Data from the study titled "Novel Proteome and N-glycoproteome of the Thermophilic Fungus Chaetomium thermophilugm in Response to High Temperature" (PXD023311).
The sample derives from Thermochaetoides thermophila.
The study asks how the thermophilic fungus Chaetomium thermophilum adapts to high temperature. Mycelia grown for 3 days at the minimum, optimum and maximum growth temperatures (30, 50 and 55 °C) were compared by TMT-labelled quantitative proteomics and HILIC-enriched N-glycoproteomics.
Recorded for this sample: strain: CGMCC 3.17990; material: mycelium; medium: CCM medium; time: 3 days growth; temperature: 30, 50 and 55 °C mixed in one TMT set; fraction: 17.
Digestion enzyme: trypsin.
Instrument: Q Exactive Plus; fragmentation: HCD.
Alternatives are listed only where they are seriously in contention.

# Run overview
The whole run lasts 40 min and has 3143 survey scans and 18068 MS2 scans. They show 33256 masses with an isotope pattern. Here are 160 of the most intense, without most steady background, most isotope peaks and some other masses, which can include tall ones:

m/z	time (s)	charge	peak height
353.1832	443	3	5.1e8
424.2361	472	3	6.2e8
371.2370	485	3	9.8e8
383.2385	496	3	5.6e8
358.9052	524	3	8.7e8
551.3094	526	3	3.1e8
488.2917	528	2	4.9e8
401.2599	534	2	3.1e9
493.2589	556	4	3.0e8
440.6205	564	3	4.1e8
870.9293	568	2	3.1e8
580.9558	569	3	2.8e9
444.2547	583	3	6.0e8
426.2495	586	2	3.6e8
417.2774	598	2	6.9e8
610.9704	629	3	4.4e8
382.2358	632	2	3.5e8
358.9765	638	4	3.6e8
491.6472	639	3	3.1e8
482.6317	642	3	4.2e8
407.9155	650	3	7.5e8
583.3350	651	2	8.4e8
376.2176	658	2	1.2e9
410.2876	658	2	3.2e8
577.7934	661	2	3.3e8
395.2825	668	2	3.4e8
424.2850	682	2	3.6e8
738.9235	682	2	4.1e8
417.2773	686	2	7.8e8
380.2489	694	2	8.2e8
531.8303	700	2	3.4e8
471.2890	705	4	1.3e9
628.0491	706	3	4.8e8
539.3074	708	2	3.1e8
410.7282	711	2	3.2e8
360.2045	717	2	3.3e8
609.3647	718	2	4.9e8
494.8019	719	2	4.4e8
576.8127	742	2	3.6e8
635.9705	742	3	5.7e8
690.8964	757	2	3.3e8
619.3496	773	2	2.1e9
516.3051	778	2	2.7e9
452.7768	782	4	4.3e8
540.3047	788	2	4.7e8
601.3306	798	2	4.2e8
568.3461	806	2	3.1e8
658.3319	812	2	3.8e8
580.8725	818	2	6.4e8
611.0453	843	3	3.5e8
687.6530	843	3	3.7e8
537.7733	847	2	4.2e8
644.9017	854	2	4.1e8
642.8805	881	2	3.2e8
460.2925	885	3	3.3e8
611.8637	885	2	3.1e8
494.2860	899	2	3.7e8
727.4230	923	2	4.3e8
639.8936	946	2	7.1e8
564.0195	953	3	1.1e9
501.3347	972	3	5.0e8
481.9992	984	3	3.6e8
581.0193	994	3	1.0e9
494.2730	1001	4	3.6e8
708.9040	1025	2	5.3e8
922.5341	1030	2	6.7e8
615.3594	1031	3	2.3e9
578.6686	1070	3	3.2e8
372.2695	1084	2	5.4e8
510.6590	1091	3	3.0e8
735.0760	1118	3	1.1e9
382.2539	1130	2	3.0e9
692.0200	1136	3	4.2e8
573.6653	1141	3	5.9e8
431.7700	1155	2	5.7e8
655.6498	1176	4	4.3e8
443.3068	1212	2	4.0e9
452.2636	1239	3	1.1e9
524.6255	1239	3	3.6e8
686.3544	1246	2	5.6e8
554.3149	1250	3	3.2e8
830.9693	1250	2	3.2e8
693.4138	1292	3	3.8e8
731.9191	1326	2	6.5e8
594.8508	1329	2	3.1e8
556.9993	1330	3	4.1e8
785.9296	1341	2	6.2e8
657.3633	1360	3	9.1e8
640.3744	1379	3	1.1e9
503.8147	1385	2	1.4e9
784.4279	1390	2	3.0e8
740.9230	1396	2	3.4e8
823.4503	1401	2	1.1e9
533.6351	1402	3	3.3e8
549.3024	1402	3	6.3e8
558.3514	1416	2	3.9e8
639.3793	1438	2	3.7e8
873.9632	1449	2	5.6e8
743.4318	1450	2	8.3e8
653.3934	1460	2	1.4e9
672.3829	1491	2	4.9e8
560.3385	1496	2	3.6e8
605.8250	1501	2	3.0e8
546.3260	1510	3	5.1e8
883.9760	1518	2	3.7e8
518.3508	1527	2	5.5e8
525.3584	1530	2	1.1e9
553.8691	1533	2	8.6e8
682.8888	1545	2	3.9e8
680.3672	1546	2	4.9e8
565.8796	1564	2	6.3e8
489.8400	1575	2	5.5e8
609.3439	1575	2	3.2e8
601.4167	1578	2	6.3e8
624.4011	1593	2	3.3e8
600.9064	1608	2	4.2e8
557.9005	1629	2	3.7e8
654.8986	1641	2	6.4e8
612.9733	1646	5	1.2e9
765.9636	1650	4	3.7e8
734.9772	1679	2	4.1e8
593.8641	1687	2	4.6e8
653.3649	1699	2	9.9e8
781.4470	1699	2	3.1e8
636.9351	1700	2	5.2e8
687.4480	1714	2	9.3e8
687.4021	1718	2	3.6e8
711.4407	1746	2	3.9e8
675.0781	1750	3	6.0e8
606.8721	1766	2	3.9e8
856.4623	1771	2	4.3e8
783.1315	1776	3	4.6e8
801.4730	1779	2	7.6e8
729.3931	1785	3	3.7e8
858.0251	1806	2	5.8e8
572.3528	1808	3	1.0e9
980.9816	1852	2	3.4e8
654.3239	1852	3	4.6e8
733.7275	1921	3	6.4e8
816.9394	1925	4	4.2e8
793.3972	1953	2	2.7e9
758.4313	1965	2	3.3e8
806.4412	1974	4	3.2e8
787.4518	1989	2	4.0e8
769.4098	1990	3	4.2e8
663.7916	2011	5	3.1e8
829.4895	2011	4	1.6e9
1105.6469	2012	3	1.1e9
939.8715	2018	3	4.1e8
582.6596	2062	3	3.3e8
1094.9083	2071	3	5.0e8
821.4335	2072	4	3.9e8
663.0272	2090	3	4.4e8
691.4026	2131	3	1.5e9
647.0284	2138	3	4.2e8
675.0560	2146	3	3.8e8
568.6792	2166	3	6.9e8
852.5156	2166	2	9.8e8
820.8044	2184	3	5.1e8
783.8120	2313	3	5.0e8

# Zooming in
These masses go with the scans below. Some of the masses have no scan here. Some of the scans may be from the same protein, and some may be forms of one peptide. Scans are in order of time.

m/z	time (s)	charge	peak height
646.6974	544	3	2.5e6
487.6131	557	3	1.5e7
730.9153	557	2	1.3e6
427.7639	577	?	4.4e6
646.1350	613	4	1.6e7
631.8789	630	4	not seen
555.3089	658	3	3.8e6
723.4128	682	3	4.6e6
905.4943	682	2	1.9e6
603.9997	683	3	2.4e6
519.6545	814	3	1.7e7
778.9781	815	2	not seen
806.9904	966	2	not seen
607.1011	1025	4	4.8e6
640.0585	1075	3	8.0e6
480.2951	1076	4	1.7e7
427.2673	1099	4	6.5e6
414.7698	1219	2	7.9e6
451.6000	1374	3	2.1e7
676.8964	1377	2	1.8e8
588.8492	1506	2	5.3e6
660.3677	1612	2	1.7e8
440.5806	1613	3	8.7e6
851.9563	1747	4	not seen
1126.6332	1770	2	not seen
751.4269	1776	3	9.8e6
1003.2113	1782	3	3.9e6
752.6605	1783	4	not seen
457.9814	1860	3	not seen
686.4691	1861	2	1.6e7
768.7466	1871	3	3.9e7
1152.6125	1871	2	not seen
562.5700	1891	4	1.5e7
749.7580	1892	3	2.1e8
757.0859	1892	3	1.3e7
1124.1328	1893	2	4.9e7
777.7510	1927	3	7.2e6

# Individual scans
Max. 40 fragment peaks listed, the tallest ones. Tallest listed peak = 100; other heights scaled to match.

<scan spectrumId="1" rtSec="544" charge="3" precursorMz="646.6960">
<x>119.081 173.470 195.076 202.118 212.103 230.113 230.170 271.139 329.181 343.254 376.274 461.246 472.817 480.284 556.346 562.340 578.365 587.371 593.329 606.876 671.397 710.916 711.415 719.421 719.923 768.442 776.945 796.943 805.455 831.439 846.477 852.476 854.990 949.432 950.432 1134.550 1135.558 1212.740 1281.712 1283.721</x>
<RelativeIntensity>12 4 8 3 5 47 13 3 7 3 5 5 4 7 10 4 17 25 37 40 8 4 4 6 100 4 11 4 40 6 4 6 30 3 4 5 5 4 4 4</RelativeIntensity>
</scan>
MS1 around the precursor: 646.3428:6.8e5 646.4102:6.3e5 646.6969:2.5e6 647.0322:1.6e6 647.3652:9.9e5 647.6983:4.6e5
First choice: TQVGNPEGPNK[TMT6plex]PNK[TMT6plex], firm
Protein: Fructose-bisphosphate aldolase (CTHT_0050360, G0SD09, Chaetomium thermophilum)
Fragment annotation: y1 at 376.274, y3 at 587.371, y4++ at 472.817, y6++ at 578.365, y7 at 1212.740, y7++ at 606.876, y8++ at 671.397, y9++ at 719.923, y10++ at 776.945, y11++ at 805.455, y12++ at 854.990, b2 at 230.113, b3 at 329.181, y9-H2O++ at 710.916, y9-NH3++ at 711.415, y11-NH3++ at 796.943, y12-NH3++ at 846.477, b2-H2O at 212.103, a2 at 202.118, int VGN at 271.139, int PEGPNK[TMT6plex] at 852.476, cleaved tag at 230.170

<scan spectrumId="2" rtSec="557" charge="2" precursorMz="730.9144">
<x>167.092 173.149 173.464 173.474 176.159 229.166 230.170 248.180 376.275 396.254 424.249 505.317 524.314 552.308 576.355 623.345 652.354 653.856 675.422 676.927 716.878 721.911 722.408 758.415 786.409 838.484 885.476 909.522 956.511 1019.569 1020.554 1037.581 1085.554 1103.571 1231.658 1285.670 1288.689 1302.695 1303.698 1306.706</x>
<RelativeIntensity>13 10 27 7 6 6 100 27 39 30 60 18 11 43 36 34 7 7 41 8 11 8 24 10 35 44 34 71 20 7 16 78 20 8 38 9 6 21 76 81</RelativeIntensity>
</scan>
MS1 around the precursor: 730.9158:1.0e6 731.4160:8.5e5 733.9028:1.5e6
First choice: [TMT6plex]-H[Carbamidomethyl]QAYVAEK[TMT6plex], good
Protein: Fructose-bisphosphate aldolase (CTHT_0050360, G0SD09, Chaetomium thermophilum)
Fragment annotation: y1 at 376.275, y2 at 505.317, y3 at 576.355, y4 at 675.422, y5 at 838.484, y6 at 909.522, y7 at 1037.581, b1 at 424.249, b2 at 552.308, b3 at 623.345, b4 at 786.409, b5 at 885.476, b6 at 956.511, b7 at 1085.554, y7-H2O at 1019.569, y7-NH3 at 1020.554, a1 at 396.254, a2 at 524.314, a4 at 758.415, precursor-H2O++ at 721.911, precursor-NH3++ at 722.408, cleaved tag at 230.170

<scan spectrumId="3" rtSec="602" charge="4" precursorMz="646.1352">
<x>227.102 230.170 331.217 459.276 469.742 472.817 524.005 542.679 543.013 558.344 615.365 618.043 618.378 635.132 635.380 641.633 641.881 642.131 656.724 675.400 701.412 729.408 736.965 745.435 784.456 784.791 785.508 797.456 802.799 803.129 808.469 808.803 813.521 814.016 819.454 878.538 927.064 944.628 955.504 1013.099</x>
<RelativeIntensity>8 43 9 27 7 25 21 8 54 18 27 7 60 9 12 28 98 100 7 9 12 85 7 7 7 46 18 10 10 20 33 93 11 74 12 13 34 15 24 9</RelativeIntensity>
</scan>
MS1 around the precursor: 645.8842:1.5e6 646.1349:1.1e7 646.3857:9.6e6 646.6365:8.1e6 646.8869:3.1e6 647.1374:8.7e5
First choice: unknown

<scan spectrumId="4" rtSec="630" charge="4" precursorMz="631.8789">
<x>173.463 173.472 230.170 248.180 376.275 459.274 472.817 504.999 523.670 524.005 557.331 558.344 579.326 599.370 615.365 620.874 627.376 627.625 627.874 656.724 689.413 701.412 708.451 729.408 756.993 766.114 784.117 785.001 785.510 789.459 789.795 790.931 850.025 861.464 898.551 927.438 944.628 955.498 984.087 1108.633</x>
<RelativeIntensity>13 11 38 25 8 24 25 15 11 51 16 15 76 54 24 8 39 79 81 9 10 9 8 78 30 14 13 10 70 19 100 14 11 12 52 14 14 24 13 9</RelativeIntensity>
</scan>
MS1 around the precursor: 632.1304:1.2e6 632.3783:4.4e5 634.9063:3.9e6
First choice: [TMT6plex]-TQVGNPEGPNK[TMT6plex]PNK[TMT6plex]K[TMT6plex], firm
Protein: Fructose-bisphosphate aldolase (CTHT_0050360, G0SD09, Chaetomium thermophilum)
Fragment annotation: y1 at 376.275, y4 at 944.628, y4++ at 472.817, y7++ at 756.993, y7+++ at 504.999, y8++ at 785.510, y8+++ at 524.005, y9++ at 850.025, y10++ at 898.551, y10+++ at 599.370, y12++ at 984.087, y13+++ at 689.413, b2 at 459.274, b3 at 558.344, b4 at 615.365, b5 at 729.408, b7 at 955.498, a5 at 701.412, precursor-H2O++++ at 627.376, precursor-NH3++++ at 627.625, cleaved tag at 230.170, precursor-NH3++++ 13C at 627.874

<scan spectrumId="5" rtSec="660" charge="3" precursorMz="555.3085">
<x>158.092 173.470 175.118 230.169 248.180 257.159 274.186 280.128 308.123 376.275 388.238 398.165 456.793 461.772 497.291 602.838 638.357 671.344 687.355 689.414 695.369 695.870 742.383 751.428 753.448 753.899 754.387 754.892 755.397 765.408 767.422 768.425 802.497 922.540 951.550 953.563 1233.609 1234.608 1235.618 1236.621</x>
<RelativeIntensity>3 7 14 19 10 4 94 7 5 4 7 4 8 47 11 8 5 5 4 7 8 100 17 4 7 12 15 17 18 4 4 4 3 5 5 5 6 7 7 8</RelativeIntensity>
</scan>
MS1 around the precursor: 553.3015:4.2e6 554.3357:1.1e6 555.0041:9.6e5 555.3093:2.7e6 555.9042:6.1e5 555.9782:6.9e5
First choice: [TMT6plex]-GK[TMT6plex]YDAPNADVR, firm
Protein: Uncharacterized protein (CTHT_0053710, G0SBI6, Chaetomium thermophilum)
Fragment annotation: y1 at 175.118, y2 at 274.186, y6 at 671.344, y7 at 742.383, b4 at 922.540, b4++ at 461.772, b5++ at 497.291, b7++ at 602.838, b8++ at 638.357, b9++ at 695.870, y1-NH3 at 158.092, y2-NH3 at 257.159, b9-NH3++ at 687.355, int DAPN at 398.165, cleaved tag at 230.169

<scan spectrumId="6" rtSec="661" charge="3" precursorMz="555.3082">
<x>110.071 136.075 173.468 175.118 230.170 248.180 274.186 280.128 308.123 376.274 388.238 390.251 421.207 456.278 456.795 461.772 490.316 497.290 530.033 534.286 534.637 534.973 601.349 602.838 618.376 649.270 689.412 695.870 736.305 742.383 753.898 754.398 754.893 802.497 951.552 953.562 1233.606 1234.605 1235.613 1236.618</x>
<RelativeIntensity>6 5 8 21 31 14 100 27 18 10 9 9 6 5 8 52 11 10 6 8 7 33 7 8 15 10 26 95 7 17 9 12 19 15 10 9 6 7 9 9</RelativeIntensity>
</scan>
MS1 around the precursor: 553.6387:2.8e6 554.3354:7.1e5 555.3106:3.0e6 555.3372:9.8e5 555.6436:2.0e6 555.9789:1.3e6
The same precursor as scan 5 and at about the same time. Recurring here: scan 5's b4++, b5++, b7++, b9++, y1, y2 and y7.
First choice: [TMT6plex]-GK[TMT6plex]YDAPNADVR, firm
Protein: Uncharacterized protein (CTHT_0053710, G0SBI6, Chaetomium thermophilum)
Fragment annotation: y1 at 175.118, y2 at 274.186, y7 at 742.383, b4++ at 461.772, b5++ at 497.290, b7++ at 602.838, b9++ at 695.870, imm(Y) at 136.075, cleaved tag at 230.170

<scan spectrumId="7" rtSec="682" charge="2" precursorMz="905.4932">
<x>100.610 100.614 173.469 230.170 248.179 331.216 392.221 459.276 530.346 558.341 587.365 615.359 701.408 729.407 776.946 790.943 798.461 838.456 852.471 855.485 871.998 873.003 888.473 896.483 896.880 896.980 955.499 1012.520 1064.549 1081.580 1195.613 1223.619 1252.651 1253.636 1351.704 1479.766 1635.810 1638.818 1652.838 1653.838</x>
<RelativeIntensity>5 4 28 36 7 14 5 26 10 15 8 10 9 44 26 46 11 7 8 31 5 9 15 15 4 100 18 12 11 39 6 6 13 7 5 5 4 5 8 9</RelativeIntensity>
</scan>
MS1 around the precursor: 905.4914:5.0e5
Relative to scan 4, the neutral mass is about 714.51 Da lighter. Recurring here: that scan's b2, b3, b4, b5 and b7.
First choice: [TMT6plex]-TQVGNPEGPNK[TMT6plex]PN, firm
Protein: Fructose-bisphosphate aldolase (CTHT_0050360, G0SD09, Chaetomium thermophilum)
Fragment annotation: y3 at 587.365, y4 at 701.408, y5 at 798.461, y6 at 855.485, y8 at 1081.580, y9 at 1195.613, y10 at 1252.651, y11 at 1351.704, y12 at 1479.766, b1 at 331.216, b2 at 459.276, b3 at 558.341, b4 at 615.359, b5 at 729.407, b7 at 955.499, b8 at 1012.520, b10 at 1223.619, b11++ at 790.943, y6-NH3 at 838.456, y8-NH3 at 1064.549, a3 at 530.346, precursor-H2O++ at 896.483, precursor-NH3++ at 896.980, int PEGPNK[TMT6plex] at 852.471, cleaved tag at 230.170

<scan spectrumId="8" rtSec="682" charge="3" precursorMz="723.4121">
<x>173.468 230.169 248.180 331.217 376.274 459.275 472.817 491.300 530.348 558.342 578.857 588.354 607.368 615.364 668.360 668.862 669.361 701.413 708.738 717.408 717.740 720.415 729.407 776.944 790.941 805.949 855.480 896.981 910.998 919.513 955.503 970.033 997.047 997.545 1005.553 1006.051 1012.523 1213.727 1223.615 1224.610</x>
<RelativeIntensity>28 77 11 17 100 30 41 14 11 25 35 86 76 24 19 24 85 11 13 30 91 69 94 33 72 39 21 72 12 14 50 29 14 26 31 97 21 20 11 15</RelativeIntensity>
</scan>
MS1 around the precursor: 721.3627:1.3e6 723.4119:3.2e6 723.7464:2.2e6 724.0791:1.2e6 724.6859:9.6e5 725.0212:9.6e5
Compared with scan 4, this peptide measures about 356.27 Da lighter. The peaks in common include scan 4's b2, b3, b4, b5, b7 and y1. Shifted by that mass, divided by the ion's charge: that scan's y4 to 588.354 (y3 here), y7++ to 578.857 (y6++ here), y8++ to 607.368 (y7++ here), y10++ to 720.415 (y9++ here), y12++ to 805.949 (y11++ here).
First choice: [TMT6plex]-TQVGNPEGPNK[TMT6plex]PN[Deamidated]K[TMT6plex], firm
Protein: Fructose-bisphosphate aldolase (CTHT_0050360, G0SD09, Chaetomium thermophilum)
Fragment annotation: y1 at 376.274, y2 at 491.300, y3 at 588.354, y6++ at 578.857, y7 at 1213.727, y7++ at 607.368, y9++ at 720.415, y11++ at 805.949, y12++ at 855.480, y13++ at 919.513, b1 at 331.217, b2 at 459.275, b3 at 558.342, b4 at 615.364, b5 at 729.407, b7 at 955.503, b8 at 1012.523, b10 at 1223.615, b11++ at 790.941, b13++ at 896.981, y13-NH3++ at 910.998, a3 at 530.348, a5 at 701.413, precursor-H2O+++ at 717.408, precursor-NH3+++ at 717.740, cleaved tag at 230.169, b10 13C at 1224.610

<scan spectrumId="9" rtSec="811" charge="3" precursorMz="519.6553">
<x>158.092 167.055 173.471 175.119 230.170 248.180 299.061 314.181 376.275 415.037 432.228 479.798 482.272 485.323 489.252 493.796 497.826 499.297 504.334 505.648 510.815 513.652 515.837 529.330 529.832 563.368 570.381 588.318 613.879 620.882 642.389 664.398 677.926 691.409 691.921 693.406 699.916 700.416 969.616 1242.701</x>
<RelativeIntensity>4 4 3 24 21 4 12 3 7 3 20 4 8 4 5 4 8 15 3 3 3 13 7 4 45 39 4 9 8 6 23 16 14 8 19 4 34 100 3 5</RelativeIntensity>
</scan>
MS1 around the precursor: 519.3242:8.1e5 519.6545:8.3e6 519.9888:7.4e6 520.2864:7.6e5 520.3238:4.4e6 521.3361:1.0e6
First choice: [TMT6plex]-SDGVLK[TMT6plex]PAGVR, firm
Protein: Acetoacetate-CoA ligase-like protein (CTHT_0026510, G0S6K2, Chaetomium thermophilum)
Fragment annotation: y1 at 175.119, y5 at 499.297, y7++ at 485.323, y9++ at 563.368, y10++ at 620.882, b2 at 432.228, b3 at 489.252, b4 at 588.318, b6++ at 529.832, b8++ at 613.879, b9++ at 642.389, b10++ at 691.921, y1-NH3 at 158.092, y3-NH3 at 314.181, y5-NH3 at 482.272, precursor-H2O+++ at 513.652, cleaved tag at 230.170

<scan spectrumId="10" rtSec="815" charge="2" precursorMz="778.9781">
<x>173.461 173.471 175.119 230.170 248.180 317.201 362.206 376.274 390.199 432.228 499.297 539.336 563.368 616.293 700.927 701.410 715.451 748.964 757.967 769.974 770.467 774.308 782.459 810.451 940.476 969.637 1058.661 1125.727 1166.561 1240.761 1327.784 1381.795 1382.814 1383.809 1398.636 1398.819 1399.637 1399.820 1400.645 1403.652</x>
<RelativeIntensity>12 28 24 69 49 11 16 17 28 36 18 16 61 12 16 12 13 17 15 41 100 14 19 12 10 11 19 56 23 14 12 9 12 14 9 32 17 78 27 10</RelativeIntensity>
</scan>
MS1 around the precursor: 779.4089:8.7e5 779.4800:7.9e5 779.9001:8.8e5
The same neutral mass as scan 9, in a different charge state and at about the same time. Shared peaks include scan 9's b2, y1, y5 and y9++.
First choice: [TMT6plex]-SDGVLK[TMT6plex]PAGVR, firm
Protein: Acetoacetate-CoA ligase-like protein (CTHT_0026510, G0S6K2, Chaetomium thermophilum)
Fragment annotation: y1 at 175.119, y5 at 499.297, y7 at 969.637, y9 at 1125.727, y9++ at 563.368, y10 at 1240.761, b1 at 317.201, b2 at 432.228, b6 at 1058.661, precursor-H2O++ at 769.974, precursor-NH3++ at 770.467, cleaved tag at 230.170

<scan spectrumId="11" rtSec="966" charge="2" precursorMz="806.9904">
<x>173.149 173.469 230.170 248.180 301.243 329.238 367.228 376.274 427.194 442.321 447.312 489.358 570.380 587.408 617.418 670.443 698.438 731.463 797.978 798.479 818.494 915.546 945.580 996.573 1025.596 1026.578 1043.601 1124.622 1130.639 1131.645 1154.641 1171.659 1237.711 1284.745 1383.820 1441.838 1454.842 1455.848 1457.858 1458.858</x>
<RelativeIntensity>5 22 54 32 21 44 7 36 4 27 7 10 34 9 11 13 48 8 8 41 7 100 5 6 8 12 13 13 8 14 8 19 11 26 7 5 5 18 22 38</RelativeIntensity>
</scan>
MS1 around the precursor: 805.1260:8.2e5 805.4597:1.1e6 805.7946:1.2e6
First choice: [TMT6plex]-VIQQPSNQIK[TMT6plex], firm
Protein: Ribosome maturation protein SDO1 (CTHT_0026450, G0S6J6, Chaetomium thermophilum)
Fragment annotation: y1 at 376.274, y2 at 489.358, y3 at 617.418, y4 at 731.463, y5 at 818.494, y6 at 915.546, y7 at 1043.601, y8 at 1171.659, y9 at 1284.745, b1 at 329.238, b2 at 442.321, b3 at 570.380, b4 at 698.438, b7 at 996.573, b8 at 1124.622, b9 at 1237.711, y7-H2O at 1025.596, y7-NH3 at 1026.578, y8-NH3 at 1154.641, a1 at 301.243, a4 at 670.443, precursor-NH3++ at 798.479, int QPSN at 427.194, cleaved tag at 230.170

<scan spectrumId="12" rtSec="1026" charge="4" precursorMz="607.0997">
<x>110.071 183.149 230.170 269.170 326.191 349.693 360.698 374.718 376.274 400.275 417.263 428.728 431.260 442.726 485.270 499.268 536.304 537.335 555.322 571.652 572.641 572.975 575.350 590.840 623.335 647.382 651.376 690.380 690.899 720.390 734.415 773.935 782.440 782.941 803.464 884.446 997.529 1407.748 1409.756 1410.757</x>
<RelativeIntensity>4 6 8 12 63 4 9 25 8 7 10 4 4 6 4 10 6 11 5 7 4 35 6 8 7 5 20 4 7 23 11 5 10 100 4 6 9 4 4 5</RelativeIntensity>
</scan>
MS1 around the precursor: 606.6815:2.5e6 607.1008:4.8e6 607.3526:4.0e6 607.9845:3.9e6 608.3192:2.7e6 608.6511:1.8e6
First choice: [TMT6plex]-GIHNPLPSSLASEC[Carbamidomethyl]K[TMT6plex]K[TMT6plex], firm
Protein: Putative LAS seventeen-binding protein (CTHT_0044180, G0S914, Chaetomium thermophilum)
Fragment annotation: y1 at 376.274, y5++ at 555.322, y6++ at 590.840, y7++ at 647.382, y8++ at 690.899, y9++ at 734.415, y10++ at 782.941, b2 at 400.275, b3 at 537.335, b3++ at 269.170, b4 at 651.376, b4++ at 326.191, b5++ at 374.718, b6++ at 431.260, y10-H2O++ at 773.935, imm(H) at 110.071, cleaved tag at 230.170

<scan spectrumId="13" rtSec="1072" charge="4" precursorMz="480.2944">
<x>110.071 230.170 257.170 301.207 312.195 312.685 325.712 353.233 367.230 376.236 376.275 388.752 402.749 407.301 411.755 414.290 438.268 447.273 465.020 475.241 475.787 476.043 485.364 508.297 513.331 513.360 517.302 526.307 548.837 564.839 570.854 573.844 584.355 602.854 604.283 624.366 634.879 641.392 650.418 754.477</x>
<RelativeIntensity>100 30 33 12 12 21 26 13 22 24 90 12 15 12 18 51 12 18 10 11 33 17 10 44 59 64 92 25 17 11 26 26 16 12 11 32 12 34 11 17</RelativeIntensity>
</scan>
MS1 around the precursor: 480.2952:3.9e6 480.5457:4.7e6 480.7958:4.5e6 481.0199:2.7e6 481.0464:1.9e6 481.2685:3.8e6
First choice: [TMT6plex]-AIVHTAAGTLLQHK[TMT6plex], firm
Protein: Acetoacetate-CoA ligase-like protein (CTHT_0026510, G0S6K2, Chaetomium thermophilum)
Fragment annotation: y1 at 376.275, y2 at 513.331, y2++ at 257.170, y3 at 641.392, y4 at 754.477, y8++ at 548.837, y9++ at 584.355, y10++ at 634.879, b1 at 301.207, b2 at 414.290, b3 at 513.360, b4 at 650.418, b4++ at 325.712, b5++ at 376.236, b6++ at 411.755, b7++ at 447.273, b8++ at 475.787, b9++ at 526.307, y3-NH3 at 624.366, y3-NH3++ at 312.685, b5-H2O++ at 367.230, b6-H2O++ at 402.749, b7-H2O++ at 438.268, b9-H2O++ at 517.302, b10-H2O++ at 573.844, a3 at 485.364, precursor-NH3++++ at 476.043, imm(H) at 110.071, cleaved tag at 230.170

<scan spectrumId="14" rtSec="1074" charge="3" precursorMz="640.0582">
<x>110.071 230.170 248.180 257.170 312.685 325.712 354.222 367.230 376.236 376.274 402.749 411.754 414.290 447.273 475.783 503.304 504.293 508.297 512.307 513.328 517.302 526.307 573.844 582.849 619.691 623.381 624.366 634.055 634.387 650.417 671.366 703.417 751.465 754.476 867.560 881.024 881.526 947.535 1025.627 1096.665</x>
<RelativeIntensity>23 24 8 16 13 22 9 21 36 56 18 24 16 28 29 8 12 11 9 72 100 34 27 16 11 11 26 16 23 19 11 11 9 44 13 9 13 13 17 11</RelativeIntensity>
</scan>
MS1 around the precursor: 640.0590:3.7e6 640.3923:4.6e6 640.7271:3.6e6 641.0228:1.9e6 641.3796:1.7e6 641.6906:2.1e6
The same neutral mass as scan 13, in a different charge state and at about the same time. Recurring here: that scan's b6++, b7++, b8++, b9++, y1, y2, y2++ and y4.
First choice: [TMT6plex]-AIVHTAAGTLLQHK[TMT6plex], firm
Protein: Acetoacetate-CoA ligase-like protein (CTHT_0026510, G0S6K2, Chaetomium thermophilum)
Fragment annotation: y1 at 376.274, y2 at 513.328, y2++ at 257.170, y4 at 754.476, y5 at 867.560, y7 at 1025.627, y8 at 1096.665, b2 at 414.290, b4 at 650.417, b4++ at 325.712, b5 at 751.465, b5++ at 376.236, b6++ at 411.754, b7++ at 447.273, b8++ at 475.783, b9++ at 526.307, b10++ at 582.849, b12++ at 703.417, y3-H2O at 623.381, y3-NH3 at 624.366, y3-NH3++ at 312.685, b5-H2O++ at 367.230, b6-H2O++ at 402.749, b9-H2O++ at 517.302, b10-H2O++ at 573.844, precursor-H2O+++ at 634.055, precursor-NH3+++ at 634.387, imm(H) at 110.071, cleaved tag at 230.170

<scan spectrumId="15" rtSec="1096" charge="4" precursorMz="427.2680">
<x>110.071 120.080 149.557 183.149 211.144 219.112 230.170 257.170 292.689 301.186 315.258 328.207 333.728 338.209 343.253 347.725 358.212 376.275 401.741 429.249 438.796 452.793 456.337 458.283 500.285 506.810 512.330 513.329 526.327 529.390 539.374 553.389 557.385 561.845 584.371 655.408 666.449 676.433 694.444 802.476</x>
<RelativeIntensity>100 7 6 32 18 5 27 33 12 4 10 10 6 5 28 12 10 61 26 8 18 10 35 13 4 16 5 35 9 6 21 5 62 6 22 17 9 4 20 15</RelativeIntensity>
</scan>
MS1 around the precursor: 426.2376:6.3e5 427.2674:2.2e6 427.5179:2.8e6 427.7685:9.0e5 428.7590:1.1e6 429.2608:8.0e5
First choice: [TMT6plex]-IITHPIFAAHK[TMT6plex], firm
Protein: SGNH hydrolase-type esterase domain-containing protein (CTHT_0024070, G0S548, Chaetomium thermophilum)
Fragment annotation: y1 at 376.275, y2 at 513.329, y2++ at 257.170, y3 at 584.371, y3++ at 292.689, y4 at 655.408, y4++ at 328.207, y5 at 802.476, y5++ at 401.741, y6++ at 458.283, y7++ at 506.810, y7+++ at 338.209, b1 at 343.253, b2 at 456.337, b3 at 557.385, b4 at 694.444, b4++ at 347.725, b6++ at 452.793, b7++ at 526.327, b8++ at 561.845, b3-H2O at 539.374, b4-H2O at 676.433, a1 at 315.258, a3 at 529.390, a4 at 666.449, int PI-CO at 183.149, int PI at 211.144, int FA at 219.112, int PIF at 358.212, int PIFA at 429.249, int PIFAA at 500.285, imm(H) at 110.071, imm(F) at 120.080, cleaved tag at 230.170

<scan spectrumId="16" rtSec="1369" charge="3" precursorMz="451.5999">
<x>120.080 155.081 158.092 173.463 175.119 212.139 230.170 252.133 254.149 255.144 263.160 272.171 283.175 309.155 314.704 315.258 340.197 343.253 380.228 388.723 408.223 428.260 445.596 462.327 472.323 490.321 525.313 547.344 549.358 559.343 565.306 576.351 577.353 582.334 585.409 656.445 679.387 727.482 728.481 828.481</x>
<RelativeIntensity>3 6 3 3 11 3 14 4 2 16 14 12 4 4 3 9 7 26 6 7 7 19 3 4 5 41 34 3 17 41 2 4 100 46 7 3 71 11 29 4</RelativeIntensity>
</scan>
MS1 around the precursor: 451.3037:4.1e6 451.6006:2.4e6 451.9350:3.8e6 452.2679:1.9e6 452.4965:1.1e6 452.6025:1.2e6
First choice: [TMT6plex]-IFSPPGPGVPR, firm
Protein: SGNH hydrolase-type esterase domain-containing protein (CTHT_0024070, G0S548, Chaetomium thermophilum)
Fragment annotation: y1 at 175.119, y2 at 272.171, y4 at 428.260, y5 at 525.313, y5++ at 263.160, y6 at 582.334, y7 at 679.387, y7++ at 340.197, y8++ at 388.723, b1 at 343.253, b2 at 490.321, b3 at 577.353, b6 at 828.481, y1-NH3 at 158.092, y2-NH3 at 255.144, y6-NH3 at 565.306, b3-H2O at 559.343, a1 at 315.258, a2 at 462.327, a3 at 549.358, precursor-H2O+++ at 445.596, int PG at 155.081, int PPG at 252.133, int PGV at 254.149, int PGPG at 309.155, int PGPGV at 408.223, imm(F) at 120.080, cleaved tag at 230.170

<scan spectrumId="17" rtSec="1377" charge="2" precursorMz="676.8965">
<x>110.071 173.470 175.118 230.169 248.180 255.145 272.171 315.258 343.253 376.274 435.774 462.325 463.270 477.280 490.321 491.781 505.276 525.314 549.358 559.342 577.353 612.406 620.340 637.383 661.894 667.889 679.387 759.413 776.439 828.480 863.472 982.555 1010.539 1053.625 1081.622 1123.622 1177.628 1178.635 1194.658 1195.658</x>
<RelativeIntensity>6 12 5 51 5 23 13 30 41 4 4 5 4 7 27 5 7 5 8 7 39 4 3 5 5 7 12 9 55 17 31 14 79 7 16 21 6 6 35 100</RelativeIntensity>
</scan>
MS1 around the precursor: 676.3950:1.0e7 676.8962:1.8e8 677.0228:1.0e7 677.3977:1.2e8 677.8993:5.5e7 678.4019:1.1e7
The same neutral mass as scan 16, at another charge and at about the same time. The peaks in common include that scan's b1, b2, b3, b6, y1, y2, y5 and y7.
First choice: [TMT6plex]-IFSPPGPGVPR, firm
Protein: SGNH hydrolase-type esterase domain-containing protein (CTHT_0024070, G0S548, Chaetomium thermophilum)
Fragment annotation: y1 at 175.118, y2 at 272.171, y5 at 525.314, y7 at 679.387, y8 at 776.439, y9 at 863.472, y10 at 1010.539, b1 at 343.253, b2 at 490.321, b3 at 577.353, b6 at 828.480, b8 at 982.555, b9 at 1081.622, y2-NH3 at 255.145, y8-NH3 at 759.413, b3-H2O at 559.342, a1 at 315.258, a2 at 462.325, a3 at 549.358, a9 at 1053.625, precursor-H2O++ at 667.889, int PPGPGV at 505.276, cleaved tag at 230.169

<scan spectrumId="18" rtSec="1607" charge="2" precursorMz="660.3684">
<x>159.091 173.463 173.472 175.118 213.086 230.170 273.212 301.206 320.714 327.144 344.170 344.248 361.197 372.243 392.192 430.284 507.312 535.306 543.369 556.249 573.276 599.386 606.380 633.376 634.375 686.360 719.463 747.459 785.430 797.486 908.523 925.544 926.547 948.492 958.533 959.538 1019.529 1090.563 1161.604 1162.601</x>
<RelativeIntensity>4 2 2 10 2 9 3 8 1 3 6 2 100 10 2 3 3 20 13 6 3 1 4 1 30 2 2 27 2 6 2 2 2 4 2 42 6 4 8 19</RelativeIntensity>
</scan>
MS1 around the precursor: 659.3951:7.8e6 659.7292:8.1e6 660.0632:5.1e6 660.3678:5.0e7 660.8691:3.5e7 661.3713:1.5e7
First choice: [TMT6plex]-AAYVLPDWR, firm
Protein: SGNH hydrolase-type esterase domain-containing protein (CTHT_0024070, G0S548, Chaetomium thermophilum)
Fragment annotation: y1 at 175.118, y2 at 361.197, y4 at 573.276, y5 at 686.360, y6 at 785.430, y7 at 948.492, y8 at 1019.529, b1 at 301.206, b2 at 372.243, b3 at 535.306, b4 at 634.375, b5 at 747.459, b7 at 959.538, y2-NH3 at 344.170, y4-NH3 at 556.249, a1 at 273.212, a2 at 344.248, a3 at 507.312, a4 at 606.380, a5 at 719.463, int PD at 213.086, imm(W) at 159.091, cleaved tag at 230.170
Probably mixed in: [TMT6plex]-SLLPPNTVQPTPTLLR (3+), giving b2 at 430.284, b3 at 543.369, y5 at 599.386, y7 at 797.486, y8 at 925.544

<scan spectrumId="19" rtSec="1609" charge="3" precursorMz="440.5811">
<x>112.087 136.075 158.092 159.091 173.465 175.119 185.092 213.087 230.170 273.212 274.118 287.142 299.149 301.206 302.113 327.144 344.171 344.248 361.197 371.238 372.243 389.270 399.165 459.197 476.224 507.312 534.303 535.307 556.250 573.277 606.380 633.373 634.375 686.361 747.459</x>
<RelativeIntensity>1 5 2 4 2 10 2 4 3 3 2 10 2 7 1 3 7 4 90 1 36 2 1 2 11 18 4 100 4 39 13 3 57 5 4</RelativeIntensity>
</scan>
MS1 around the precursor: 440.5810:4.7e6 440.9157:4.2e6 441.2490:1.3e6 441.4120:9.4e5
Same neutral mass as scan 18, at another charge and at about the same time. The peaks in common include that scan's b2, b3, b4, b5, y1, y2, y4 and y5.
First choice: [TMT6plex]-AAYVLPDWR, firm
Protein: SGNH hydrolase-type esterase domain-containing protein (CTHT_0024070, G0S548, Chaetomium thermophilum)
Fragment annotation: y1 at 175.119, y2 at 361.197, y3 at 476.224, y4 at 573.277, y4++ at 287.142, y5 at 686.361, b1 at 301.206, b2 at 372.243, b3 at 535.307, b4 at 634.375, b5 at 747.459, y1-NH3 at 158.092, y2-NH3 at 344.171, y3-NH3 at 459.197, y4-NH3 at 556.250, a1 at 273.212, a2 at 344.248, a3 at 507.312, a4 at 606.380, int PD-CO at 185.092, int PD at 213.087, int DW-CO at 274.118, int DW at 302.113, int PDW at 399.165, imm(R-NH3) at 112.087, imm(Y) at 136.075, imm(W) at 159.091, cleaved tag at 230.170

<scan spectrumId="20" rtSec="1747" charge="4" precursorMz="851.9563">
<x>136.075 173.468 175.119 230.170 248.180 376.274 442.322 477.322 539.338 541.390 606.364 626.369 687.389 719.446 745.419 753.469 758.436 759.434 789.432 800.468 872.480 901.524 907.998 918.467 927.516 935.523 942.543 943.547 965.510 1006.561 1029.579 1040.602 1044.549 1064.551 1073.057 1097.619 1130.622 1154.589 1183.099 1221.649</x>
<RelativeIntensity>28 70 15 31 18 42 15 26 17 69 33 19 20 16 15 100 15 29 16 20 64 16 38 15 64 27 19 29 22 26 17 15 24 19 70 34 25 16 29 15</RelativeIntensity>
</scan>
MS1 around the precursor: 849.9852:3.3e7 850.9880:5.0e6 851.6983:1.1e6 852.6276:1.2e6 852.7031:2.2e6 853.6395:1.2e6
First choice: no reliable match

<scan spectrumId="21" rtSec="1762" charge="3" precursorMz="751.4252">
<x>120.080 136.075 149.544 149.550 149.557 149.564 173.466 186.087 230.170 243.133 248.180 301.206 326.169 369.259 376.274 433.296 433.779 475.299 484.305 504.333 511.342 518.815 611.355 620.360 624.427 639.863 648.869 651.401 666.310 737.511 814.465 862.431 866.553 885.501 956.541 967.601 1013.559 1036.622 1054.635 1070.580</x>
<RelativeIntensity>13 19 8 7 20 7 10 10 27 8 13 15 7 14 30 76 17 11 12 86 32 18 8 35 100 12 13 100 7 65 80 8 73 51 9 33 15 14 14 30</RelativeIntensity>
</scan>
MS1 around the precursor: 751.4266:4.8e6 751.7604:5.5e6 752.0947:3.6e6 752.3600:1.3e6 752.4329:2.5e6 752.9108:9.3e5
First choice: [TMT6plex]-APIILQ[Deamidated]TSQGGAAYFAGK[TMT6plex], firm
Protein: Fructose-bisphosphate aldolase (CTHT_0050360, G0SD09, Chaetomium thermophilum)
Fragment annotation: y1 at 376.274, y2 at 433.296, y3 at 504.333, y4 at 651.401, y5 at 814.465, y6 at 885.501, y7 at 956.541, y8 at 1013.559, y9 at 1070.580, b1 at 301.206, b3 at 511.342, b4 at 624.427, b5 at 737.511, b6 at 866.553, b7 at 967.601, b8 at 1054.635, b8-H2O at 1036.622, int QG at 186.087, int LQ[Deamidated] at 243.133, imm(F) at 120.080, imm(Y) at 136.075, cleaved tag at 230.170

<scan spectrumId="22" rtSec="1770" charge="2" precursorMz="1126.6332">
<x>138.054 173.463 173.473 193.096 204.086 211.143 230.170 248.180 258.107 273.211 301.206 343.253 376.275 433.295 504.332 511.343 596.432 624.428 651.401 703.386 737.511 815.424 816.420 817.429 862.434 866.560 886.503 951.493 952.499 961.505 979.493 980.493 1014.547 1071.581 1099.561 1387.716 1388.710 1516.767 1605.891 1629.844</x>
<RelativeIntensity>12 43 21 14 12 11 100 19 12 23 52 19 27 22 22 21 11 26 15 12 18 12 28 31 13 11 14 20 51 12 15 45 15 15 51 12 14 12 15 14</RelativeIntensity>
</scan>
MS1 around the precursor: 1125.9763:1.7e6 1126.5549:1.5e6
First choice: [TMT6plex]-APIILQ[Deamidated]TSQGGAAYFAGK[TMT6plex], speculative; else [TMT6plex]-APIILQTSQ[Deamidated]GGAAYFAGK[TMT6plex], speculative
These differ only in where the modification sits.
Protein: Fructose-bisphosphate aldolase (CTHT_0050360, G0SD09, Chaetomium thermophilum), if the peptide is right
Fragment annotation (first sequence): y1 at 376.275, y2 at 433.295, y3 at 504.332, y4 at 651.401, b1 at 301.206, b3 at 511.343, b4 at 624.428, b5 at 737.511, b6 at 866.560, a1 at 273.211, a4 at 596.432, cleaved tag at 230.170

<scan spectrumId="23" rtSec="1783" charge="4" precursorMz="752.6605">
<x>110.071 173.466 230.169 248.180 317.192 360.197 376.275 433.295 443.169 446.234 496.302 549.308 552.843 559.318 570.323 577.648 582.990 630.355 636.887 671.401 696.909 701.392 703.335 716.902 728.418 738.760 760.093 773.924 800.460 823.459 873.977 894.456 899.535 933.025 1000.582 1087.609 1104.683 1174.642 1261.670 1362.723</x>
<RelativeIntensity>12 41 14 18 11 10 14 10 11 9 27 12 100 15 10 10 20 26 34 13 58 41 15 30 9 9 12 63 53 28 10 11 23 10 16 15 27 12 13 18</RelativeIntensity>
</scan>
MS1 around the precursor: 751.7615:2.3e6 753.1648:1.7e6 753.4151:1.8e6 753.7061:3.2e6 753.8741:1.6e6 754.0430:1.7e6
First choice: [TMT6plex]-EK[TMT6plex]GFAIPAC[Carbamidomethyl]NVTSSSTVVAALEAAR, firm
Protein: Fructose-bisphosphate aldolase (CTHT_0050360, G0SD09, Chaetomium thermophilum)
Fragment annotation: y3 at 317.192, y4 at 446.234, y5 at 559.318, y6 at 630.355, y7 at 701.392, y8 at 800.460, y9 at 899.535, y10 at 1000.582, y11 at 1087.609, y12 at 1174.642, y13 at 1261.670, y14 at 1362.723, b5++ at 496.302, b6 at 1104.683, b6++ at 552.843, b8++ at 636.887, b9++ at 716.902, b10++ at 773.924, b11++ at 823.459, b12++ at 873.977, int PAC[Carbamidomethyl]N at 443.169, cleaved tag at 230.169

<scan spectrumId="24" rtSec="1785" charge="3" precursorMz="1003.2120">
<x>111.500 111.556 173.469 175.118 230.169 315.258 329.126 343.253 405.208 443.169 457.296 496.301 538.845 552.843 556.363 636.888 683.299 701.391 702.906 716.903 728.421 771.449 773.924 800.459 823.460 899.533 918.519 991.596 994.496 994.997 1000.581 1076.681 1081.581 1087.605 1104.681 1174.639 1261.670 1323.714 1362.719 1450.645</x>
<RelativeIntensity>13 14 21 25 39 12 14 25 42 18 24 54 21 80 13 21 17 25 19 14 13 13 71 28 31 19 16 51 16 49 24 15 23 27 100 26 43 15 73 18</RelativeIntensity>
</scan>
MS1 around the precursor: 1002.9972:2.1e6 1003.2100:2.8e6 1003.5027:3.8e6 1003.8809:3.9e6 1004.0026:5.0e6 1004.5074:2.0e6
The same neutral mass as scan 23, in a different charge state and at about the same time. Recurring here: scan 23's y7, y8, y9, y10, y11, y12, y13 and y14.
First choice: [TMT6plex]-EK[TMT6plex]GFAIPAC[Carbamidomethyl]NVTSSSTVVAALEAAR, firm
Protein: Fructose-bisphosphate aldolase (CTHT_0050360, G0SD09, Chaetomium thermophilum)
Fragment annotation: y1 at 175.118, y7 at 701.391, y8 at 800.459, y9 at 899.533, y10 at 1000.581, y11 at 1087.605, y12 at 1174.639, y13 at 1261.670, y14 at 1362.719, b5 at 991.596, b5++ at 496.301, b6 at 1104.681, b6++ at 552.843, b8++ at 636.888, b9++ at 716.903, b10++ at 773.924, b11++ at 823.460, a6 at 1076.681, int PAC[Carbamidomethyl] at 329.126, int PAC[Carbamidomethyl]N at 443.169, cleaved tag at 230.169
Probably mixed in: [TMT6plex]-LNVNTFYLEYDTER (2+), giving y3 at 405.208, b2 at 457.296, b3 at 556.363, y5 at 683.299, b5 at 771.449, b6 at 918.519, b7 at 1081.581, b9 at 1323.714, y11 at 1450.645

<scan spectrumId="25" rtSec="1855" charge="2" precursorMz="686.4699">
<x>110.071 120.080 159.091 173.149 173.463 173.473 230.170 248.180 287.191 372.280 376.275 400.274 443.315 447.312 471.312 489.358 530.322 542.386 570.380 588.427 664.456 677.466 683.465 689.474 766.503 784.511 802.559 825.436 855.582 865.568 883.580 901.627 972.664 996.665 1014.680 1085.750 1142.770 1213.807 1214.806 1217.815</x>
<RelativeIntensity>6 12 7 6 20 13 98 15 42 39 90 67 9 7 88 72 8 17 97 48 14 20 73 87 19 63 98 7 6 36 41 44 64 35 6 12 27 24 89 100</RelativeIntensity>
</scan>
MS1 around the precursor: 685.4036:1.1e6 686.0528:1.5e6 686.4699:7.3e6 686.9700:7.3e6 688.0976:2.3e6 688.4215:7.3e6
First choice: [TMT6plex]-GIAVLTVLK[TMT6plex], firm
Protein: Putative LAS seventeen-binding protein (CTHT_0044180, G0S914, Chaetomium thermophilum)
Fragment annotation: y1 at 376.275, y2 at 489.358, y3 at 588.427, y4 at 689.474, y5 at 802.559, y6 at 901.627, y7 at 972.664, y8 at 1085.750, b1 at 287.191, b2 at 400.274, b3 at 471.312, b4 at 570.380, b5 at 683.465, b6 at 784.511, b7 at 883.580, b8 at 996.665, b6-H2O at 766.503, b7-H2O at 865.568, a2 at 372.280, a3 at 443.315, a4 at 542.386, a7 at 855.582, precursor-H2O++ at 677.466, cleaved tag at 230.170

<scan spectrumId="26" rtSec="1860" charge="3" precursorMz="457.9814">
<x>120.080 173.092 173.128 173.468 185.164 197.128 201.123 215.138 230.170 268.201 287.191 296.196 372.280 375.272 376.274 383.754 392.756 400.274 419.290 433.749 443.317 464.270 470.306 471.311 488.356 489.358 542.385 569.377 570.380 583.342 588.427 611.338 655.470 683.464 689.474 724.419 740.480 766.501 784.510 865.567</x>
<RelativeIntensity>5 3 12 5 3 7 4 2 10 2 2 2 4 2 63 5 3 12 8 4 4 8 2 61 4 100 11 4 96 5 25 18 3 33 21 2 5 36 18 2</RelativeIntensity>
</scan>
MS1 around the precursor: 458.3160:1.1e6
The same neutral mass as scan 25, in a different charge state and at about the same time. Shared peaks include scan 25's b3, b4, b5, b6, y1, y2, y3 and y4.
First choice: [TMT6plex]-GIAVLTVLK[TMT6plex], firm
Protein: Putative LAS seventeen-binding protein (CTHT_0044180, G0S914, Chaetomium thermophilum)
Fragment annotation: y1 at 376.274, y2 at 489.358, y3 at 588.427, y4 at 689.474, b1 at 287.191, b2 at 400.274, b3 at 471.311, b4 at 570.380, b5 at 683.464, b6 at 784.510, b6-H2O at 766.501, b7-H2O at 865.567, a2 at 372.280, a3 at 443.317, a4 at 542.385, a5 at 655.470, int TV-CO at 173.128, int LT-H2O at 197.128, int TV at 201.123, int LT at 215.138, cleaved tag at 230.170

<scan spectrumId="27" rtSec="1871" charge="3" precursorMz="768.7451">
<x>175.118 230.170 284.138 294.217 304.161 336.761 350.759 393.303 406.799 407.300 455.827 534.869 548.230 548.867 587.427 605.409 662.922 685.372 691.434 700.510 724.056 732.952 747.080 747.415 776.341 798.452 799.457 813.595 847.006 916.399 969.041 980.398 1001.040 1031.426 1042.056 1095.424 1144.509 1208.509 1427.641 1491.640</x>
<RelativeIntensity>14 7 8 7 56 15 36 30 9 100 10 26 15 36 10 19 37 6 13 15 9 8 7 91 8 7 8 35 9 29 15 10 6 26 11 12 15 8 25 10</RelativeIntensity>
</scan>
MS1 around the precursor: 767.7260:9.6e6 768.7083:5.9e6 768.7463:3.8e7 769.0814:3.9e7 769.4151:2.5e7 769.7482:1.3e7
First choice: [TMT6plex]-K[TMT6plex]LLPWLDGM[Oxidation]LDEDER, firm
Protein: Fructose-bisphosphate aldolase (CTHT_0050360, G0SD09, Chaetomium thermophilum)
Fragment annotation: y1 at 175.118, y2 at 304.161, y4 at 548.230, y6 at 776.341, y8 at 980.398, y9 at 1095.424, y10 at 1208.509, y12 at 1491.640, b1 at 587.427, b1++ at 294.217, b2 at 700.510, b2++ at 350.759, b3 at 813.595, b3++ at 407.300, b4++ at 455.827, b5++ at 548.867, b6++ at 605.409, b7++ at 662.922, b8++ at 691.434, b13++ at 1001.040, y8-CH4SO at 916.399, y9-CH4SO at 1031.426, y10-CH4SO at 1144.509, y12-CH4SO at 1427.641, precursor-CH4SO+++ at 747.415, int PW at 284.138, cleaved tag at 230.170

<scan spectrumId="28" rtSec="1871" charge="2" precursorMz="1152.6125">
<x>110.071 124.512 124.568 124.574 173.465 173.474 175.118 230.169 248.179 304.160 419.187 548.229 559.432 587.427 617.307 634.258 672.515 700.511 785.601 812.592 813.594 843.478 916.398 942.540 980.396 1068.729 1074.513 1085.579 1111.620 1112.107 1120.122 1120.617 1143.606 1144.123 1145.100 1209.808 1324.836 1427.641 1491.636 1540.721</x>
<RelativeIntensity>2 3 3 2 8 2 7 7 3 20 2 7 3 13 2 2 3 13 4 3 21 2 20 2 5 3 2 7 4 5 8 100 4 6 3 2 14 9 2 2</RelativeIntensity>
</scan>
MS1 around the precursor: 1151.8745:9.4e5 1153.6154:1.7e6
The same neutral mass as scan 27, in a different charge state and at about the same time. The peaks in common include that scan's b1, b2, b3, y1, y2, y4, y8 and y12.
First choice: [TMT6plex]-K[TMT6plex]LLPWLDGM[Oxidation]LDEDER, firm
Protein: Fructose-bisphosphate aldolase (CTHT_0050360, G0SD09, Chaetomium thermophilum)
Fragment annotation: y1 at 175.118, y2 at 304.160, y3 at 419.187, y4 at 548.229, y8 at 980.396, y12 at 1491.636, b1 at 587.427, b2 at 700.511, b3 at 813.594, b6 at 1209.808, b7 at 1324.836, y8-CH4SO at 916.398, y12-CH4SO at 1427.641, y13-CH4SO at 1540.721, a1 at 559.432, a2 at 672.515, a3 at 785.601, precursor-CH4SO++ at 1120.617, precursor-H2O++ at 1143.606, cleaved tag at 230.169

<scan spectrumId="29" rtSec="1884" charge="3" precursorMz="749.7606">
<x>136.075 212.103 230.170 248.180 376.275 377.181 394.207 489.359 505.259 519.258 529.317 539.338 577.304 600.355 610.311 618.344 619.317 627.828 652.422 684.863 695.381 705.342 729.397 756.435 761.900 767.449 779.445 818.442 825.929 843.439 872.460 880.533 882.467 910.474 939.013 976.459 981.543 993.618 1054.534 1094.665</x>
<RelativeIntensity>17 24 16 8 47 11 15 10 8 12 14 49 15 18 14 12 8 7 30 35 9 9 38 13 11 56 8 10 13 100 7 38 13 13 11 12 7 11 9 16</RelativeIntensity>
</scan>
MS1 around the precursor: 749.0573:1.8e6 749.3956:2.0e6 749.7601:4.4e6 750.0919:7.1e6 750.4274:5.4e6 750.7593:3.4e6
First choice: [TMT6plex]-DIAAENPNVTLIDLYK[TMT6plex], firm
Protein: SGNH hydrolase-type esterase domain-containing protein (CTHT_0024070, G0S548, Chaetomium thermophilum)
Fragment annotation: y1 at 376.275, y2 at 539.338, y3 at 652.422, y4 at 767.449, y5 at 880.533, y6 at 993.618, y7 at 1094.665, b3 at 529.317, b4 at 600.355, b5 at 729.397, b6 at 843.439, b8 at 1054.534, int NP at 212.103, imm(Y) at 136.075, cleaved tag at 230.170

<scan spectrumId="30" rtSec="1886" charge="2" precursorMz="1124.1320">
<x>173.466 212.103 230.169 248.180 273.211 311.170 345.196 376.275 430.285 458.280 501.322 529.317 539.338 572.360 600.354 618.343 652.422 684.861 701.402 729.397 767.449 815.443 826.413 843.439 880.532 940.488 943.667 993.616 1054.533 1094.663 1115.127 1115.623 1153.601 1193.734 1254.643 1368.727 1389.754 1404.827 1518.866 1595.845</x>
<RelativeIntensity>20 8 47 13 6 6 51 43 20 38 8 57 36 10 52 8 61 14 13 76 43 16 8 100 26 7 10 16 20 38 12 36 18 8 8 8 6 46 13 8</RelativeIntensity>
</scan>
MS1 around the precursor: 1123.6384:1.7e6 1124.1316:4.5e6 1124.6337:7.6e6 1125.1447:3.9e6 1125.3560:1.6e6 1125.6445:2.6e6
The same neutral mass as scan 29, in a different charge state and at about the same time. Recurring here: scan 29's b8, y1, y2, y3, y4, y5, y6 and y7.
First choice: [TMT6plex]-DIAAENPNVTLIDLYK[TMT6plex], firm
Protein: SGNH hydrolase-type esterase domain-containing protein (CTHT_0024070, G0S548, Chaetomium thermophilum)
Fragment annotation: y1 at 376.275, y2 at 539.338, y3 at 652.422, y4 at 767.449, y5 at 880.532, y6 at 993.616, y7 at 1094.663, y8 at 1193.734, y10 at 1404.827, y11 at 1518.866, b1 at 345.196, b2 at 458.280, b3 at 529.317, b4 at 600.354, b5 at 729.397, b6 at 843.439, b7 at 940.488, b8 at 1054.533, b9 at 1153.601, b10 at 1254.643, b13 at 1595.845, b6-NH3 at 826.413, a2 at 430.285, a3 at 501.322, a4 at 572.360, a5 at 701.402, a6 at 815.443, precursor-H2O++ at 1115.127, precursor-NH3++ at 1115.623, int NP at 212.103, int PNV at 311.170, cleaved tag at 230.169

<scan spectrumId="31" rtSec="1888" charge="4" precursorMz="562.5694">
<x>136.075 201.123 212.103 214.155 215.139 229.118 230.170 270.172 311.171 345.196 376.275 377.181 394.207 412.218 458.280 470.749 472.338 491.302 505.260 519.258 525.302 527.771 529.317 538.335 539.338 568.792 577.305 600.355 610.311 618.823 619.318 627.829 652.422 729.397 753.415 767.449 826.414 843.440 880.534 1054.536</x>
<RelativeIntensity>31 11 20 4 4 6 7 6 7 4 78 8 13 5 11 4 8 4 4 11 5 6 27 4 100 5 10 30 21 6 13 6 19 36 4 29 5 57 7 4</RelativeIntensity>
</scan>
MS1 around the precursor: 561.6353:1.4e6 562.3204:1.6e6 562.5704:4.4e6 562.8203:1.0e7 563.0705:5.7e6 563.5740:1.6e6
Same neutral mass as scan 30, in a different charge state and at about the same time. The peaks in common include scan 30's b5, b6, b8, y1, y2, y3, y4 and y5.
First choice: [TMT6plex]-DIAAENPNVTLIDLYK[TMT6plex], firm
Protein: SGNH hydrolase-type esterase domain-containing protein (CTHT_0024070, G0S548, Chaetomium thermophilum)
Fragment annotation: y1 at 376.275, y2 at 539.338, y2++ at 270.172, y3 at 652.422, y4 at 767.449, y5 at 880.534, b1 at 345.196, b2 at 458.280, b3 at 529.317, b4 at 600.355, b5 at 729.397, b6 at 843.440, b8 at 1054.536, b6-NH3 at 826.414, int VT at 201.123, int NP at 212.103, int TL at 215.139, int ID at 229.118, int PNV at 311.171, int PNVT at 412.218, int PNVTL at 525.302, imm(Y) at 136.075, cleaved tag at 230.170

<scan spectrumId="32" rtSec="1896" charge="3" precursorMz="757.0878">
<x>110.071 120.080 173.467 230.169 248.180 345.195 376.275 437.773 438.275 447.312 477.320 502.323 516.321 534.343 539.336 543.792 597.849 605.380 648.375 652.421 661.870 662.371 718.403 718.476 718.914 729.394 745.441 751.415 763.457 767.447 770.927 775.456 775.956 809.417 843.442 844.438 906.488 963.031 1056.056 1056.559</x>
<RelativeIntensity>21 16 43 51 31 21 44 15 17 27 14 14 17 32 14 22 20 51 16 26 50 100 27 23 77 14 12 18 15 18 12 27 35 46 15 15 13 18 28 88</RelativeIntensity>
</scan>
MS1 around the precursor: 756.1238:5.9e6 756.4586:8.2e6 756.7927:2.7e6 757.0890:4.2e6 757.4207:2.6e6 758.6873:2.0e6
First choice: [TMT6plex]-DIAAENPNVTLIDLYK[TMT6plex] with a sodium ion in place of a proton (+21.982 Da); the site is not settled, tentative
Protein: SGNH hydrolase-type esterase domain-containing protein (CTHT_0024070, G0S548, Chaetomium thermophilum), if the peptide is right
Fragment annotation: y1 at 376.275, y2 at 539.336, y3 at 652.421, y11++ at 770.927, y14++ at 906.488, y15++ at 963.031, b1 at 345.195, b5 at 729.394, b6 at 843.442, precursor-NH3+++ at 751.415, cleaved tag at 230.169, b6 13C at 844.438

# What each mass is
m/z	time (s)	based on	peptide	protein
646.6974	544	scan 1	TQVGNPEGPNK[TMT6plex]PNK[TMT6plex]	Fructose-bisphosphate aldolase (G0SD09)
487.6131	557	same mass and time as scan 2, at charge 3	[TMT6plex]-H[Carbamidomethyl]QAYVAEK[TMT6plex]	Fructose-bisphosphate aldolase (G0SD09)
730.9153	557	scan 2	[TMT6plex]-H[Carbamidomethyl]QAYVAEK[TMT6plex]	Fructose-bisphosphate aldolase (G0SD09)
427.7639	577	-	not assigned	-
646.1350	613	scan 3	not assigned	-
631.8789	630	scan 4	[TMT6plex]-TQVGNPEGPNK[TMT6plex]PNK[TMT6plex]K[TMT6plex]	Fructose-bisphosphate aldolase (G0SD09)
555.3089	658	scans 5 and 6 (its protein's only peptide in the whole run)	[TMT6plex]-GK[TMT6plex]YDAPNADVR	Uncharacterized protein (G0SBI6) (rests on one peptide)
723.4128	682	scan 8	[TMT6plex]-TQVGNPEGPNK[TMT6plex]PN[Deamidated]K[TMT6plex]	Fructose-bisphosphate aldolase (G0SD09)
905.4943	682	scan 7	[TMT6plex]-TQVGNPEGPNK[TMT6plex]PN	Fructose-bisphosphate aldolase (G0SD09)
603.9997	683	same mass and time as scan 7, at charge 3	[TMT6plex]-TQVGNPEGPNK[TMT6plex]PN	Fructose-bisphosphate aldolase (G0SD09)
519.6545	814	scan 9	[TMT6plex]-SDGVLK[TMT6plex]PAGVR	Acetoacetate-CoA ligase-like protein (G0S6K2)
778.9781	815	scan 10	[TMT6plex]-SDGVLK[TMT6plex]PAGVR	Acetoacetate-CoA ligase-like protein (G0S6K2)
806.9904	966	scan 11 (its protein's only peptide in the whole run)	[TMT6plex]-VIQQPSNQIK[TMT6plex]	Ribosome maturation protein SDO1 (G0S6J6) (rests on one peptide)
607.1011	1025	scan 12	[TMT6plex]-GIHNPLPSSLASEC[Carbamidomethyl]K[TMT6plex]K[TMT6plex]	Putative LAS seventeen-binding protein (G0S914)
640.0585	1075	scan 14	[TMT6plex]-AIVHTAAGTLLQHK[TMT6plex]	Acetoacetate-CoA ligase-like protein (G0S6K2)
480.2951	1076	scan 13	[TMT6plex]-AIVHTAAGTLLQHK[TMT6plex]	Acetoacetate-CoA ligase-like protein (G0S6K2)
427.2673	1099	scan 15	[TMT6plex]-IITHPIFAAHK[TMT6plex]	SGNH hydrolase-type esterase domain-containing protein (G0S548)
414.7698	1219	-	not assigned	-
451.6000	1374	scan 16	[TMT6plex]-IFSPPGPGVPR	SGNH hydrolase-type esterase domain-containing protein (G0S548)
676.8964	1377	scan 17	[TMT6plex]-IFSPPGPGVPR	SGNH hydrolase-type esterase domain-containing protein (G0S548)
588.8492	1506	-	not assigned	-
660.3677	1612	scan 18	[TMT6plex]-AAYVLPDWR	SGNH hydrolase-type esterase domain-containing protein (G0S548)
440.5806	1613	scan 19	[TMT6plex]-AAYVLPDWR	SGNH hydrolase-type esterase domain-containing protein (G0S548)
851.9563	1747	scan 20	not assigned	-
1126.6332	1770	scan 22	[TMT6plex]-APIILQ[Deamidated]TSQGGAAYFAGK[TMT6plex] (only a guess)	Fructose-bisphosphate aldolase (G0SD09), if the peptide is right
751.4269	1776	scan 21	[TMT6plex]-APIILQ[Deamidated]TSQGGAAYFAGK[TMT6plex]	Fructose-bisphosphate aldolase (G0SD09)
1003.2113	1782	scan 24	[TMT6plex]-EK[TMT6plex]GFAIPAC[Carbamidomethyl]NVTSSSTVVAALEAAR	Fructose-bisphosphate aldolase (G0SD09)
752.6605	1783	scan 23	[TMT6plex]-EK[TMT6plex]GFAIPAC[Carbamidomethyl]NVTSSSTVVAALEAAR	Fructose-bisphosphate aldolase (G0SD09)
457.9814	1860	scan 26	[TMT6plex]-GIAVLTVLK[TMT6plex]	Putative LAS seventeen-binding protein (G0S914)
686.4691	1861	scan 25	[TMT6plex]-GIAVLTVLK[TMT6plex]	Putative LAS seventeen-binding protein (G0S914)
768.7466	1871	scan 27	[TMT6plex]-K[TMT6plex]LLPWLDGM[Oxidation]LDEDER	Fructose-bisphosphate aldolase (G0SD09)
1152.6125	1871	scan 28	[TMT6plex]-K[TMT6plex]LLPWLDGM[Oxidation]LDEDER	Fructose-bisphosphate aldolase (G0SD09)
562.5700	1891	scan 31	[TMT6plex]-DIAAENPNVTLIDLYK[TMT6plex]	SGNH hydrolase-type esterase domain-containing protein (G0S548)
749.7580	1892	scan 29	[TMT6plex]-DIAAENPNVTLIDLYK[TMT6plex]	SGNH hydrolase-type esterase domain-containing protein (G0S548)
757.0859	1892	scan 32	[TMT6plex]-DIAAENPNVTLIDLYK[TMT6plex] and a sodium ion in place of a proton (+21.982 Da), position not fixed by the fragments (only a guess)	SGNH hydrolase-type esterase domain-containing protein (G0S548), if the peptide is right
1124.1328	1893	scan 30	[TMT6plex]-DIAAENPNVTLIDLYK[TMT6plex]	SGNH hydrolase-type esterase domain-containing protein (G0S548)
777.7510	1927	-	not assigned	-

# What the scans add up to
- Scans 1, 2, 4, 7, 8, 21, 23, 24, 27 and 28: 7 peptides of Fructose-bisphosphate aldolase (CTHT_0050360, G0SD09, Chaetomium thermophilum). These scans cover residues 28-52, 56-73, 117-131, 227-234 and 291-305 of its 337 residues. Scan 22 may belong here too.
- Scans 9, 10, 13 and 14: 2 peptides of Acetoacetate-CoA ligase-like protein (CTHT_0026510, G0S6K2, Chaetomium thermophilum). These scans cover residues 294-307 and 548-558 of its 688 residues.
- Scans 12, 25 and 26: 2 peptides of Putative LAS seventeen-binding protein (CTHT_0044180, G0S914, Chaetomium thermophilum). These scans cover residues 2-17 and 48-56 of its 410 residues.
- Scans 15, 16, 17, 18, 19, 29, 30 and 31: 4 peptides of SGNH hydrolase-type esterase domain-containing protein (CTHT_0024070, G0S548, Chaetomium thermophilum). These scans cover residues 62-72, 108-118, 162-177 and 248-256 of its 272 residues. Scan 32 may belong here too.